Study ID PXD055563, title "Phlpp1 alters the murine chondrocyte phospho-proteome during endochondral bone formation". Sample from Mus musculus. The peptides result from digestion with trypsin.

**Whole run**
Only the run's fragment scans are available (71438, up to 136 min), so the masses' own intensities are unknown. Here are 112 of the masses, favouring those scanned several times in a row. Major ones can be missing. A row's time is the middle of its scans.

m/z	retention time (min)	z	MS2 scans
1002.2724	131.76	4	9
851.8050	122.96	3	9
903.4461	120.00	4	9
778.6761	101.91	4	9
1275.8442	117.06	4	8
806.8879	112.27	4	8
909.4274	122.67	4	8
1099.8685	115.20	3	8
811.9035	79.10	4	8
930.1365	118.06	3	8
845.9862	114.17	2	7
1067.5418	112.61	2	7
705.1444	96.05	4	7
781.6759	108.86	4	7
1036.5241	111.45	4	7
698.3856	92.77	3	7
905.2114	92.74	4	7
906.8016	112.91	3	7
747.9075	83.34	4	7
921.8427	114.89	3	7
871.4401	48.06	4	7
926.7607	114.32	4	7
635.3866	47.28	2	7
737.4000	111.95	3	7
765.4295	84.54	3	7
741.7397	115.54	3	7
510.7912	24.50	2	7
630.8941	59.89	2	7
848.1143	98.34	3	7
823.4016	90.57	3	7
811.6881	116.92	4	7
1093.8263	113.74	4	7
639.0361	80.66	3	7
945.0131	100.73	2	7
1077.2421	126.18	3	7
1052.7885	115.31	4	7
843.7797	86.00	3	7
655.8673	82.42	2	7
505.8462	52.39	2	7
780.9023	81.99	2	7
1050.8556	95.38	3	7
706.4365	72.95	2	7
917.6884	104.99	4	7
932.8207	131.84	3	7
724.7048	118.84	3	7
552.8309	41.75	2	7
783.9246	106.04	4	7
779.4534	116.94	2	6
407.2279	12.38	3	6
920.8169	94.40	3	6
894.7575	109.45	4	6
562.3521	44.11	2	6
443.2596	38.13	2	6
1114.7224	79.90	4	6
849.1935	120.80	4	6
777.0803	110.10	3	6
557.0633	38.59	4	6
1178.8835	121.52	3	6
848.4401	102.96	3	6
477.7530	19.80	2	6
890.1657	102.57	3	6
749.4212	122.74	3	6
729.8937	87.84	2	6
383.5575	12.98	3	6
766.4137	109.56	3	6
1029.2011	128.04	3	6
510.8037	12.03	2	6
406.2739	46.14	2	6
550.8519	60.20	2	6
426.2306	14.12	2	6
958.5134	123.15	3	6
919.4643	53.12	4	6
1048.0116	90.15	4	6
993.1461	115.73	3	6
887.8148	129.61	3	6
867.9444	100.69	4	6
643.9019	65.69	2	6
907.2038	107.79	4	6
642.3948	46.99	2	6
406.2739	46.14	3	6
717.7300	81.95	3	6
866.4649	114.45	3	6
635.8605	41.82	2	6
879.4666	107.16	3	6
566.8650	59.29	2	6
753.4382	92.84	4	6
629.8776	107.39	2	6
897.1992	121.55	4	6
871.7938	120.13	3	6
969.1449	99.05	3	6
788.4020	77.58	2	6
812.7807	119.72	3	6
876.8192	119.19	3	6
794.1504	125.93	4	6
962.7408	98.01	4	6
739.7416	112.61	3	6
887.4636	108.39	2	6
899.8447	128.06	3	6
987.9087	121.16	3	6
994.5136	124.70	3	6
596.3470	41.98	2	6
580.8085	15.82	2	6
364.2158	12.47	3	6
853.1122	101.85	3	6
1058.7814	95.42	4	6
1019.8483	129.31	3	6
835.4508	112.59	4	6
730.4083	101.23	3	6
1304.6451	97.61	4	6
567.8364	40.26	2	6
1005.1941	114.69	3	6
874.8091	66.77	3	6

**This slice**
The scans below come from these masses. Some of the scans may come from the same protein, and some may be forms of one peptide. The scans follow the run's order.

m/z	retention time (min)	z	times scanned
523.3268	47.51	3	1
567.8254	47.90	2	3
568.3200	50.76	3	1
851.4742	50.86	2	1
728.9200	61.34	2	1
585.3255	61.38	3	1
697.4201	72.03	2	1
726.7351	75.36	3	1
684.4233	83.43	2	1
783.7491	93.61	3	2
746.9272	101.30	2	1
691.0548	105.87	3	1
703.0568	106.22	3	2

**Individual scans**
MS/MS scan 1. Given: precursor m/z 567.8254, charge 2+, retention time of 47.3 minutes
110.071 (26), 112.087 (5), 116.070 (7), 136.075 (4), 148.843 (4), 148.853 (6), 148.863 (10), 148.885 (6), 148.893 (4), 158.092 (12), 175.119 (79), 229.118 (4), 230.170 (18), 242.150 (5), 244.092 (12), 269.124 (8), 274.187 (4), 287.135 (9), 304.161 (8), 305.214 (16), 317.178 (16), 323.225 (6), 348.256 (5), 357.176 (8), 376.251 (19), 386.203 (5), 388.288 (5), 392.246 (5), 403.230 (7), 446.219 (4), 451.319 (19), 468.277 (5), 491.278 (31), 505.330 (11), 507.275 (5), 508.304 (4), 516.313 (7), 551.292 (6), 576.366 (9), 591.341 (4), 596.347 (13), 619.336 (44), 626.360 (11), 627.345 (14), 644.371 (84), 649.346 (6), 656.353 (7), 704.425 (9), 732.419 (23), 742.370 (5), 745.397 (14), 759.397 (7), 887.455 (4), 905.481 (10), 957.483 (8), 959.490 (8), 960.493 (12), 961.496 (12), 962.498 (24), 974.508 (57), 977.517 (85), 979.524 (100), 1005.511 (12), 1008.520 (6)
Candidate: [TMTpro]-ADQLVER
Probability: 0.99
Source protein: Dystonin (Dst, Q91ZU6)
Labelled peaks: 175.119 y1, 304.161 y2, 403.230 y3, 516.313 y4, 644.371 y5, 759.397 y6, 376.251 b1, 491.278 b2, 619.336 b3, 732.419 b4, 158.092 y1-NH3, 287.135 y2-NH3, 386.203 y3-NH3, 626.360 y5-H2O, 627.345 y5-NH3, 742.370 y6-NH3, 348.256 a1, 591.341 a3, 704.425 a4, 357.176 internal DQL, 112.087 Imm-R-NH3, 305.214 cleaved tag

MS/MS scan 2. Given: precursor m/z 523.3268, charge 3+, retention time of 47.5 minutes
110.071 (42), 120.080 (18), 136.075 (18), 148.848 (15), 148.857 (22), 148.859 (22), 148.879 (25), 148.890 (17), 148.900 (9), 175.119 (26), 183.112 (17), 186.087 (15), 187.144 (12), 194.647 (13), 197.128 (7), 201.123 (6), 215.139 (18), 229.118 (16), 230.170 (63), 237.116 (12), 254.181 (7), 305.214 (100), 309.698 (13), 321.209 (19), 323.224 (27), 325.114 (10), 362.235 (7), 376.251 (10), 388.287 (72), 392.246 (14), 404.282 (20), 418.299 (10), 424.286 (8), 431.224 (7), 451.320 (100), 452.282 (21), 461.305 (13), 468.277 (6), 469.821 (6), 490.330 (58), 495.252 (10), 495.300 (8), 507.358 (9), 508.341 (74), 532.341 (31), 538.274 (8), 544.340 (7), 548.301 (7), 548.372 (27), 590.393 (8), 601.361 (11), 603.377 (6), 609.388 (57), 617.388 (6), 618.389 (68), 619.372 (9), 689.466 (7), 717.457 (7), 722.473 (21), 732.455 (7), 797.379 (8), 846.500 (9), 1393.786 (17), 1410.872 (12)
Candidate: K[TMTpro]GQVELTGK[TMTpro]
Probability: 0.95
Source protein: Alkyldihydroxyacetonephosphate synthase, peroxisomal (Agps, Q8C0I1)
Labelled peaks: 451.320 y1, 508.341 y2, 609.388 y3, 722.473 y4, 490.330 b2, 618.389 b3, 309.698 b3++, 717.457 b4, 846.500 b5, 601.361 b3-NH3, 590.393 a3, 689.466 a4, 305.214 cleaved tag

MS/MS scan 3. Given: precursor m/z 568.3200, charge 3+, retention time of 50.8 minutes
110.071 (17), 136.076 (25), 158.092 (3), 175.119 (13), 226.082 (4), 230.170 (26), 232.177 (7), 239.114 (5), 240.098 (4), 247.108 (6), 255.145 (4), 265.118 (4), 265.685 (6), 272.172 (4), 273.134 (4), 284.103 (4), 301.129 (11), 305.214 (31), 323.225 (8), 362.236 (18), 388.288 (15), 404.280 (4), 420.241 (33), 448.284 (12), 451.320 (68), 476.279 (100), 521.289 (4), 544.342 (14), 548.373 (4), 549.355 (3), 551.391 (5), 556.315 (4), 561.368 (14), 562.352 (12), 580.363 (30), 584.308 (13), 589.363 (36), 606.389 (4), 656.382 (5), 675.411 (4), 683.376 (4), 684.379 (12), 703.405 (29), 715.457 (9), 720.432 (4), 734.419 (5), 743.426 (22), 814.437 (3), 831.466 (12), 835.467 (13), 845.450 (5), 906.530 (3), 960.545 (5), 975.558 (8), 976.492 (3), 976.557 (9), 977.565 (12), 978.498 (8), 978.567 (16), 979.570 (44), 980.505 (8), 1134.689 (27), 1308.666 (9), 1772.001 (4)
Candidate: [TMTpro]-GNLNQQYEK[TMTpro] at M+1
Probability: 0.99
Source protein: Dystonin (Dst, Q91ZU6)
Labelled peaks: 451.320 y1, 580.363 y2, 743.426 y3, 362.236 b1, 476.279 b2, 589.363 b3, 703.405 b4, 831.466 b5, 562.352 y2-H2O, 814.437 b5-NH3, 448.284 a2, 561.368 a3, 675.411 a4, 136.076 Imm-Y, 305.214 cleaved tag

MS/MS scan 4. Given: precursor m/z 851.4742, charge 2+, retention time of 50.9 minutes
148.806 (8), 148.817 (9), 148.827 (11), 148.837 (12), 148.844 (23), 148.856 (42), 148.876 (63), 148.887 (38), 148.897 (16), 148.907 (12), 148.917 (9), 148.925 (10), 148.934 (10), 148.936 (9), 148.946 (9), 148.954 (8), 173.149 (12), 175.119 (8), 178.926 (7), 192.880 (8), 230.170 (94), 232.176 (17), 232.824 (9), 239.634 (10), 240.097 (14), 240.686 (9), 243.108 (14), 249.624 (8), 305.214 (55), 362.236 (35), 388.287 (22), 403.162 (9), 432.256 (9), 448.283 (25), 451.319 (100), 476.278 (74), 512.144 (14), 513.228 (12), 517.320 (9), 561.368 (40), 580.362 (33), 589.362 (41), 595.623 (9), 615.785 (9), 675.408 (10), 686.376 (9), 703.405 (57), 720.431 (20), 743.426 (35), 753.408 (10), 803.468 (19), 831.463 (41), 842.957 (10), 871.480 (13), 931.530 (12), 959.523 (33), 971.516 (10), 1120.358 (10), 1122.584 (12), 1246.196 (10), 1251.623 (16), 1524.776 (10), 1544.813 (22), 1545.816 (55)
Candidate: [TMTpro]-GNLNQQYEK[TMTpro]
Probability: 0.99
Source protein: Dystonin (Dst, Q91ZU6)
Labelled peaks: 451.319 y1, 580.362 y2, 743.426 y3, 871.480 y4, 362.236 b1, 476.278 b2, 589.362 b3, 703.405 b4, 831.463 b5, 959.523 b6, 1122.584 b7, 1251.623 b8, 686.376 b4-NH3, 448.283 a2, 561.368 a3, 675.408 a4, 803.468 a5, 931.530 a6, 842.957 precursor-NH3++, 243.108 internal NQ, 305.214 cleaved tag

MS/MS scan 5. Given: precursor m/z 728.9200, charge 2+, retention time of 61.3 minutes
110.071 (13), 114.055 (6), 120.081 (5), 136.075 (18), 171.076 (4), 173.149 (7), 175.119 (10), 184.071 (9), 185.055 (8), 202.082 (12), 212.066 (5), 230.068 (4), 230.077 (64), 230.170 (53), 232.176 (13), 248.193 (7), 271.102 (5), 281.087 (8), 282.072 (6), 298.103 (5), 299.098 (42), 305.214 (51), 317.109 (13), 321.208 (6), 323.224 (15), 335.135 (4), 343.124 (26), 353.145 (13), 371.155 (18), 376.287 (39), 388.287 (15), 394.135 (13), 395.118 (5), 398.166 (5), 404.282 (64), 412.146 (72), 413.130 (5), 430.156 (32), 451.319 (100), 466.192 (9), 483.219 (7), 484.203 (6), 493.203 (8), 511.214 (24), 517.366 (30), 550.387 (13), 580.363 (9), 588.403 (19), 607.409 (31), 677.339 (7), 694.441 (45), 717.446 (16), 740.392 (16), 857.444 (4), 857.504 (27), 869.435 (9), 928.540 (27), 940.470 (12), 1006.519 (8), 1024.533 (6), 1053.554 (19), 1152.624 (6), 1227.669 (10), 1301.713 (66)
Candidate: [TMTpro]-VLAEC[Carbamidomethyl]EK[TMTpro]
Probability: 0.99
Source protein: Dystonin (Dst, Q91ZU6)
Labelled peaks: 451.319 y1, 580.363 y2, 740.392 y3, 869.435 y4, 940.470 y5, 1053.554 y6, 404.282 b1, 517.366 b2, 588.403 b3, 717.446 b4, 1006.519 b6, 376.287 a1, 305.214 cleaved tag

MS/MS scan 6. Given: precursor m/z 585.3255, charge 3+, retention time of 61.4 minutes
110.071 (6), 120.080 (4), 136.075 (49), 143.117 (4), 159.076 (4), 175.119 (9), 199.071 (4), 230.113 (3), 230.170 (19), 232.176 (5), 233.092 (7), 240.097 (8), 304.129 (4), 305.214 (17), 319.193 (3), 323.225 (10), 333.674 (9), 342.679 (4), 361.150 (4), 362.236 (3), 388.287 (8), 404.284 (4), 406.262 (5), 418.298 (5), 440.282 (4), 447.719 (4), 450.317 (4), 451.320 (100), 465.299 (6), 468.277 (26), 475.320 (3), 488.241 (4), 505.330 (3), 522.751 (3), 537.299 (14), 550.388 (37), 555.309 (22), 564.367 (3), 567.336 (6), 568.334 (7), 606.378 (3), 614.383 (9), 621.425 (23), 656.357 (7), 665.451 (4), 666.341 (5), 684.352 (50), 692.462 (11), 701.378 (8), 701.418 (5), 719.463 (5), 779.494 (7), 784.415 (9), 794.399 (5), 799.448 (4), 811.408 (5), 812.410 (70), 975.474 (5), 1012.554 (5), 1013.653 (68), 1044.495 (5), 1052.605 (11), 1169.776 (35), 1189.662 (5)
Candidate: [TMTpro]-YSEQYSAAVK[TMTpro]
Probability: 0.99
Source protein: Dystonin (Dst, Q91ZU6)
Labelled peaks: 451.320 y1, 550.388 y2, 621.425 y3, 692.462 y4, 779.494 y5, 468.277 b1, 555.309 b2, 684.352 b3, 812.410 b4, 975.474 b5, 1052.605 y7-H2O, 537.299 b2-H2O, 666.341 b3-H2O, 794.399 b4-H2O, 1044.495 b6-H2O, 440.282 a1, 656.357 a3, 784.415 a4, 159.076 internal SA, 230.113 internal SAA, 136.075 Imm-Y, 305.214 cleaved tag

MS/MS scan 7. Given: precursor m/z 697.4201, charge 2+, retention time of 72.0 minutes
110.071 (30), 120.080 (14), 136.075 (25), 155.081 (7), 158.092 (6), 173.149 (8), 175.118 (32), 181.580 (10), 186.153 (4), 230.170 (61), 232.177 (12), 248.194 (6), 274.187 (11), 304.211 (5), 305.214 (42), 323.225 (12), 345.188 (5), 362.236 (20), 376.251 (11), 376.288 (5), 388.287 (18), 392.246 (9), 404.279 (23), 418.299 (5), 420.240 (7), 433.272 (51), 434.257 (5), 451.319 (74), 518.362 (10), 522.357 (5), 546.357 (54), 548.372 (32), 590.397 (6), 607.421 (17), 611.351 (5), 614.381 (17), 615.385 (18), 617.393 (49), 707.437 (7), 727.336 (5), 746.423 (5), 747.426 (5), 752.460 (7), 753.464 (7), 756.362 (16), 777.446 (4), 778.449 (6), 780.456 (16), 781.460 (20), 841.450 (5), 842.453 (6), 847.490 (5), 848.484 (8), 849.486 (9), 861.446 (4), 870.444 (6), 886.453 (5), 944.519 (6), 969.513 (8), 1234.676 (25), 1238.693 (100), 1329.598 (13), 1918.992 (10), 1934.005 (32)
Candidate: [TMTpro]-GALAYYK[TMTpro]
Probability: 0.99
Source protein: RNA polymerase-associated protein CTR9 homolog (Ctr9, Q62018)
Labelled peaks: 451.319 y1, 614.381 y2, 777.446 y3, 848.484 y4, 362.236 b1, 433.272 b2, 546.357 b3, 617.393 b4, 780.456 b5, 518.362 a3, 752.460 a5, 136.075 Imm-Y, 305.214 cleaved tag

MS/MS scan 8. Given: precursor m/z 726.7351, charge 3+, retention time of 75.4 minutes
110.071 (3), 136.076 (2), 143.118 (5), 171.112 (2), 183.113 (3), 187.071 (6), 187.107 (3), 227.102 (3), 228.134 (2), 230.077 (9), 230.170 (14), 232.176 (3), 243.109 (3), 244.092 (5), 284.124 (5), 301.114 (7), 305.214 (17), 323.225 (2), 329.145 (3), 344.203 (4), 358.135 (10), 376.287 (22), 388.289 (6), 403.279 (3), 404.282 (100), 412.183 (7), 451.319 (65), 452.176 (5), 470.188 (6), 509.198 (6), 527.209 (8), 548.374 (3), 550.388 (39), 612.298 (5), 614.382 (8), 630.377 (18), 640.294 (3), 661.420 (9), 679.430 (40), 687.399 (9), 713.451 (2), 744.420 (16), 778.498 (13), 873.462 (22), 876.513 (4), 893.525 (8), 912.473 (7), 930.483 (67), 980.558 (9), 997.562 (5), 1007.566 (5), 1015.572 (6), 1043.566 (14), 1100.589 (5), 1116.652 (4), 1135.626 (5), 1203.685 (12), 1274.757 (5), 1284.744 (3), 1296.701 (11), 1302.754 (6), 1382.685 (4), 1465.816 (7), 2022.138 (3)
Candidate: [TMTpro]-VPEGGEGIGANDVEVK[TMTpro]
Probability: 0.99
Source protein: Dystonin (Dst, Q91ZU6)
Labelled peaks: 451.319 y1, 550.388 y2, 679.430 y3, 778.498 y4, 893.525 y5, 1007.566 y6, 1135.626 y8, 404.282 b1, 630.377 b3, 687.399 b4, 744.420 b5, 873.462 b6, 930.483 b7, 1043.566 b8, 1100.589 b9, 661.420 y3-H2O, 912.473 b7-H2O, 1382.685 b12-H2O, 376.287 a1, 1015.572 a8, 143.118 internal GI-CO, 171.112 internal GI, 187.071 internal EG, 227.102 internal PE, 228.134 internal GIG, 230.077 internal ND, 243.109 internal GAN, 244.092 internal EGG, 284.124 internal PEG, 301.114 internal AND, 329.145 internal NDV, 358.135 internal GAND, 470.188 internal PEGGE, 527.209 internal PEGGEG, 305.214 cleaved tag
Probable second peptide in the scan: [TMTpro]-K[TMTpro]ESYSVYVYK[TMTpro] (3+, m/z 726.76): 614.382 y2, 713.451 y3, 876.513 y4, 1116.652 b4, 1203.685 b5, 1302.754 b6, 1465.816 b7

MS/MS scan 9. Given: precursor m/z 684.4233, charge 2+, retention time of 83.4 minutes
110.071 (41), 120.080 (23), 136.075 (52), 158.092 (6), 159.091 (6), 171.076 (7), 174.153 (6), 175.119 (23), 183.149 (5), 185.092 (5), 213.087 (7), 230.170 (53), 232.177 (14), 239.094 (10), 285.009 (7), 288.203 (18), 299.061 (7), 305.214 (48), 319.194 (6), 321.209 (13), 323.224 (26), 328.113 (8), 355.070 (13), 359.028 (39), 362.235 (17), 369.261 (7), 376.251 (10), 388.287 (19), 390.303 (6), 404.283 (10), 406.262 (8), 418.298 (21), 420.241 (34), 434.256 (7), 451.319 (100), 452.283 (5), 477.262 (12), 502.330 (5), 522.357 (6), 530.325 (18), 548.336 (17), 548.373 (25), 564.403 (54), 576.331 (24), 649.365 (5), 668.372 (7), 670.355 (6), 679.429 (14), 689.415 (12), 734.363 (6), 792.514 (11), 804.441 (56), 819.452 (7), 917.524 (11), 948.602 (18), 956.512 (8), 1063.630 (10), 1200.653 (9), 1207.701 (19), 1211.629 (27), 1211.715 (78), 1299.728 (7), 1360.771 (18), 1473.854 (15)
Candidate: [TMTpro]-DGVLDLK[TMTpro]
Probability: 0.99
Source protein: Transcription factor E2F4 (E2f4, Q8R0K9) (or a close relative)
Labelled peaks: 451.319 y1, 564.403 y2, 679.429 y3, 792.514 y4, 948.602 y6, 420.241 b1, 477.262 b2, 576.331 b3, 689.415 b4, 804.441 b5, 917.524 b6, 548.336 a3, 305.214 cleaved tag

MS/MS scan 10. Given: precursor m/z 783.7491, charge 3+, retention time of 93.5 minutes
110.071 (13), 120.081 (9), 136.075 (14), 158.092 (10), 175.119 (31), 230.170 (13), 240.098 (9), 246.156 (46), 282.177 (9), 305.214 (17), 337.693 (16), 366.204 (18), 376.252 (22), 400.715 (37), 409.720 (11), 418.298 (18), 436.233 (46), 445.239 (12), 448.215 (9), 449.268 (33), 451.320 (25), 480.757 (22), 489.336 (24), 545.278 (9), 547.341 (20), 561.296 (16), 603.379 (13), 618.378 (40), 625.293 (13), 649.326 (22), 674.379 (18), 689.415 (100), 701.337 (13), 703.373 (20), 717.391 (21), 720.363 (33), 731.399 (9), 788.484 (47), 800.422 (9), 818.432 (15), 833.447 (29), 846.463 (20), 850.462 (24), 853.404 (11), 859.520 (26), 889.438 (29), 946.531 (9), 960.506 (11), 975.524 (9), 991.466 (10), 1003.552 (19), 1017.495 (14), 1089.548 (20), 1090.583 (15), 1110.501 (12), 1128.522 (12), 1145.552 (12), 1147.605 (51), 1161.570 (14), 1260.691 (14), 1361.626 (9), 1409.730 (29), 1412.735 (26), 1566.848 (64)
Candidate: [TMTpro]-GSPQGSAAELGSGLLASAAASSR
Probability: 0.99
Source protein: Forkhead box protein C1 (Foxc1, Q61572)
Labelled peaks: 175.119 y1, 649.326 y7, 720.363 y8, 833.447 y9, 946.531 y10, 1003.552 y11, 1090.583 y12, 1147.605 y13, 1260.691 y14, 449.268 b2, 674.379 b4, 731.399 b5, 818.432 b6, 960.506 b8, 1089.548 b9, 158.092 y1-NH3, 800.422 b6-H2O, 305.214 cleaved tag
Probable second peptide in the scan: [TMTpro]-LEAAVAQSEQQGEAALSDAR (3+, m/z 783.41): 246.156 y2, 448.215 y4, 547.341 b2, 561.296 y5, 618.378 b3, 689.415 b4, 703.373 y7, 788.484 b5, 859.520 b6, 889.438 y9, 1017.495 y10, 1145.552 y11, 1361.626 y13

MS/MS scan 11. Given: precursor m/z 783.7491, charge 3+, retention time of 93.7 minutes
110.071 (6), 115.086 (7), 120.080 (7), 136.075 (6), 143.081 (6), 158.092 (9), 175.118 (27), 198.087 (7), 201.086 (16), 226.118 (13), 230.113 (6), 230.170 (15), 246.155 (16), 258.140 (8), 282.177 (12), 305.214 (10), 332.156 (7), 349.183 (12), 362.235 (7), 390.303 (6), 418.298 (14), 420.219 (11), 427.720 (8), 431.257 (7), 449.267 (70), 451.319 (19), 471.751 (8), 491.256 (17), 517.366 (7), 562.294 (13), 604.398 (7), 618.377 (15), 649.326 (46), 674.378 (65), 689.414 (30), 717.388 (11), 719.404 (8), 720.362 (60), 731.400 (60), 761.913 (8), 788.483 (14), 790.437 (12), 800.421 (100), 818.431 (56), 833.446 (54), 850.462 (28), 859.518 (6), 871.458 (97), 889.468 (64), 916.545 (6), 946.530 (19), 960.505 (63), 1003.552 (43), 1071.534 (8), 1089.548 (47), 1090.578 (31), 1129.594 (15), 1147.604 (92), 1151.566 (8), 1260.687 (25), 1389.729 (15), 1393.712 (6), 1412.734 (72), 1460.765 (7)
Same precursor as scan 10 and at about the same time. Recurring here: that scan's y7, y8, y9, y10, y11, y12, y13 and y14.
Candidate: [TMTpro]-GSPQGSAAELGSGLLASAAASSR
Probability: 0.99
Source protein: Forkhead box protein C1 (Foxc1, Q61572)
Labelled peaks: 175.118 y1, 349.183 y3, 420.219 y4, 491.256 y5, 562.294 y6, 649.326 y7, 720.362 y8, 833.446 y9, 946.530 y10, 1003.552 y11, 1090.578 y12, 1147.604 y13, 1260.687 y14, 1389.729 y15, 1460.765 y16, 362.235 b1, 449.267 b2, 674.378 b4, 731.400 b5, 818.431 b6, 889.468 b7, 960.505 b8, 1089.548 b9, 158.092 y1-NH3, 332.156 y3-NH3, 1129.594 y13-H2O, 431.257 b2-H2O, 800.421 b6-H2O, 871.458 b7-H2O, 1071.534 b9-H2O, 790.437 a6, 115.086 internal AA-CO, 143.081 internal AA, 201.086 internal AE, 226.118 internal PQ, 230.113 internal SAA, 305.214 cleaved tag
Probable second peptide in the scan: [TMTpro]-LEAAVAQSEQQGEAALSDAR (3+, m/z 783.41): 246.155 y2, 618.377 b3, 689.414 b4, 788.483 b5, 859.518 b6

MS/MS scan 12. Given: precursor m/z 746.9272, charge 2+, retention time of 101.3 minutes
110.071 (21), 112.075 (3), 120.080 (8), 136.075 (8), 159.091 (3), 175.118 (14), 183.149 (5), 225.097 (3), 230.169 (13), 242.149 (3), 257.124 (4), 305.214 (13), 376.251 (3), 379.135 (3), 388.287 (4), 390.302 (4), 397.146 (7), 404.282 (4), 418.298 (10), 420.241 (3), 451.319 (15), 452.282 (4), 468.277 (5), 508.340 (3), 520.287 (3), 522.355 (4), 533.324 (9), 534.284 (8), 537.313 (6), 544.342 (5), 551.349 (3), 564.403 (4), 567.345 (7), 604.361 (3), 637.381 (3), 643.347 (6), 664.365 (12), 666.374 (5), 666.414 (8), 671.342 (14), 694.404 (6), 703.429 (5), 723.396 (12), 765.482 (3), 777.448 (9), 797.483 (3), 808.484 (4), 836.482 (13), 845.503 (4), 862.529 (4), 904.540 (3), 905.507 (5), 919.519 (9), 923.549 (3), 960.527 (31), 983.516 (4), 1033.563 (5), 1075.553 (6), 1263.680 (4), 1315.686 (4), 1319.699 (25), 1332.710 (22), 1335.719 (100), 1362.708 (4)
Candidate: [TMTpro]-LDMLQQIATR
Probability: 0.99
Source protein: Dystonin (Dst, Q91ZU6)
Labelled peaks: 175.118 y1, 960.527 y8, 1075.553 y9, 418.298 b1, 533.324 b2, 664.365 b3, 777.448 b4, 905.507 b5, 1033.563 b6, 390.302 a1, 305.214 cleaved tag
Probable second peptide in the scan: [TMTpro]-YVVVTGITPTPLGEGK[TMTpro] (3+, m/z 747.11): 451.319 y1, 508.340 y2, 567.345 b2, 637.381 y3, 666.414 b3, 694.404 y4, 765.482 b4, 904.540 y6, 923.549 b6

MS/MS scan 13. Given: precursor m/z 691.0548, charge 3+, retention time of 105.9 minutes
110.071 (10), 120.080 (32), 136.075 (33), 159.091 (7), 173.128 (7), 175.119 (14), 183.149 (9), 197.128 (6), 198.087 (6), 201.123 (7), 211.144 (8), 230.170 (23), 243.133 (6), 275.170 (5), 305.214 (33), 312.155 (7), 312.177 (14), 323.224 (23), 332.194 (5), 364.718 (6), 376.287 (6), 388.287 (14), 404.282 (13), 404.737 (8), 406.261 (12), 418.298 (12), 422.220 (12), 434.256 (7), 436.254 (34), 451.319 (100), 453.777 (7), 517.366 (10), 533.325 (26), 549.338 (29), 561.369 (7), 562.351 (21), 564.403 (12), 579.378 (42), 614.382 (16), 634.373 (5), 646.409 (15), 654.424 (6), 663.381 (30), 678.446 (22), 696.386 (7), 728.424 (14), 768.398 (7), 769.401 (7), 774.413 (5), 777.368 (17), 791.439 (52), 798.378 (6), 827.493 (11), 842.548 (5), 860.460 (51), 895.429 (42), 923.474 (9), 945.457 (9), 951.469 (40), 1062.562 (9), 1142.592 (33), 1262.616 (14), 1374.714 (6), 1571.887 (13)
Candidate: [TMTpro]-MLNQC[Carbamidomethyl]LESLVQK[TMTpro]
Probability: 0.99
Source protein: Integrator complex subunit 6-like (Ints6l, Q8BND4) (or a close relative)
Labelled peaks: 451.319 y1, 579.378 y2, 678.446 y3, 436.254 b1, 549.338 b2, 663.381 b3, 791.439 b4, 951.469 b5, 561.369 y2-H2O, 562.351 y2-NH3, 774.413 b4-NH3, 1262.616 b8-H2O, 923.474 a5, 305.214 cleaved tag

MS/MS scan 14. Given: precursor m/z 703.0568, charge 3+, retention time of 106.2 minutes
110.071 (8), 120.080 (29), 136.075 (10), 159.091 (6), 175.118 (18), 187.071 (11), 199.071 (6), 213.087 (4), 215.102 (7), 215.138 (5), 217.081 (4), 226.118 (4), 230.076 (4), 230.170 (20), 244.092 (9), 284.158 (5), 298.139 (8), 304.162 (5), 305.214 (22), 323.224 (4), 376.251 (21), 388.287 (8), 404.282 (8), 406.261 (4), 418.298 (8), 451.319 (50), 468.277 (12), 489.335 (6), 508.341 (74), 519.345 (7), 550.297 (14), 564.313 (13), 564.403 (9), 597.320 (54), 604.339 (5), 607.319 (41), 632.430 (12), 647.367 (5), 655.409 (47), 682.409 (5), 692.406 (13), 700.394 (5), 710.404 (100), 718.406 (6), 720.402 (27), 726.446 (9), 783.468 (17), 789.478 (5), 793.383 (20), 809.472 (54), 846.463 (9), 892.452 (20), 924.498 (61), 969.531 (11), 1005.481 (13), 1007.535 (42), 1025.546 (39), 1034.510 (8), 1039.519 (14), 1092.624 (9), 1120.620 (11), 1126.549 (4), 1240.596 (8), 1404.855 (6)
Candidate: [TMTpro]-YEIVDTLGEGAFGK[TMTpro]
Probability: 0.99
Source protein: Dual specificity protein kinase CLK1 (Clk1, P22518) (or a close relative)
Labelled peaks: 451.319 y1, 508.341 y2, 655.409 y3, 726.446 y4, 783.468 y5, 969.531 y7, 468.277 b1, 597.320 b2, 710.404 b3, 809.472 b4, 924.498 b5, 1025.546 b6, 1007.535 b6-H2O, 1120.620 b7-H2O, 682.409 a3, 187.071 internal GE, 199.071 internal DT-H2O, 215.102 internal VD, 215.138 internal TL, 217.081 internal DT, 244.092 internal GEG, 120.080 Imm-F, 136.075 Imm-Y, 305.214 cleaved tag

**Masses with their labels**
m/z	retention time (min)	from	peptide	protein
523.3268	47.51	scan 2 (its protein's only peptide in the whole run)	K[TMTpro]GQVELTGK[TMTpro]	Agps (rests on one peptide)
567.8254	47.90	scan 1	[TMTpro]-ADQLVER	Dst
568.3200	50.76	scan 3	[TMTpro]-GNLNQQYEK[TMTpro] at M+1	Dst
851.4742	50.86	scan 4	[TMTpro]-GNLNQQYEK[TMTpro]	Dst
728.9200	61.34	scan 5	[TMTpro]-VLAEC[Carbamidomethyl]EK[TMTpro]	Dst
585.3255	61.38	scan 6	[TMTpro]-YSEQYSAAVK[TMTpro]	Dst
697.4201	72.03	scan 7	[TMTpro]-GALAYYK[TMTpro]	Ctr9
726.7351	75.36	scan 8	[TMTpro]-VPEGGEGIGANDVEVK[TMTpro]	Dst
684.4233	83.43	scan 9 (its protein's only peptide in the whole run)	[TMTpro]-DGVLDLK[TMTpro]	E2f4 (or a close relative) (rests on one peptide)
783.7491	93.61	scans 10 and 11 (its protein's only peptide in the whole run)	[TMTpro]-GSPQGSAAELGSGLLASAAASSR	Foxc1 (rests on one peptide)
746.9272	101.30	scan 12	[TMTpro]-LDMLQQIATR	Dst
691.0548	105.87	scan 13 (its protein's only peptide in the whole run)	[TMTpro]-MLNQC[Carbamidomethyl]LESLVQK[TMTpro]	Ints6l (or a close relative) (rests on one peptide)
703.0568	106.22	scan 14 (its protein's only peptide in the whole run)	[TMTpro]-YEIVDTLGEGAFGK[TMTpro]	Clk1 (or a close relative) (rests on one peptide)

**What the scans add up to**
- Scans 1, 3, 4, 5, 6, 8 and 12: 6 peptides of Dystonin (Dst, Q91ZU6). These scans cover residues 257-272, 383-392, 1263-1269, 1353-1362, 3770-3778 and 3833-3839 of its 7393 residues.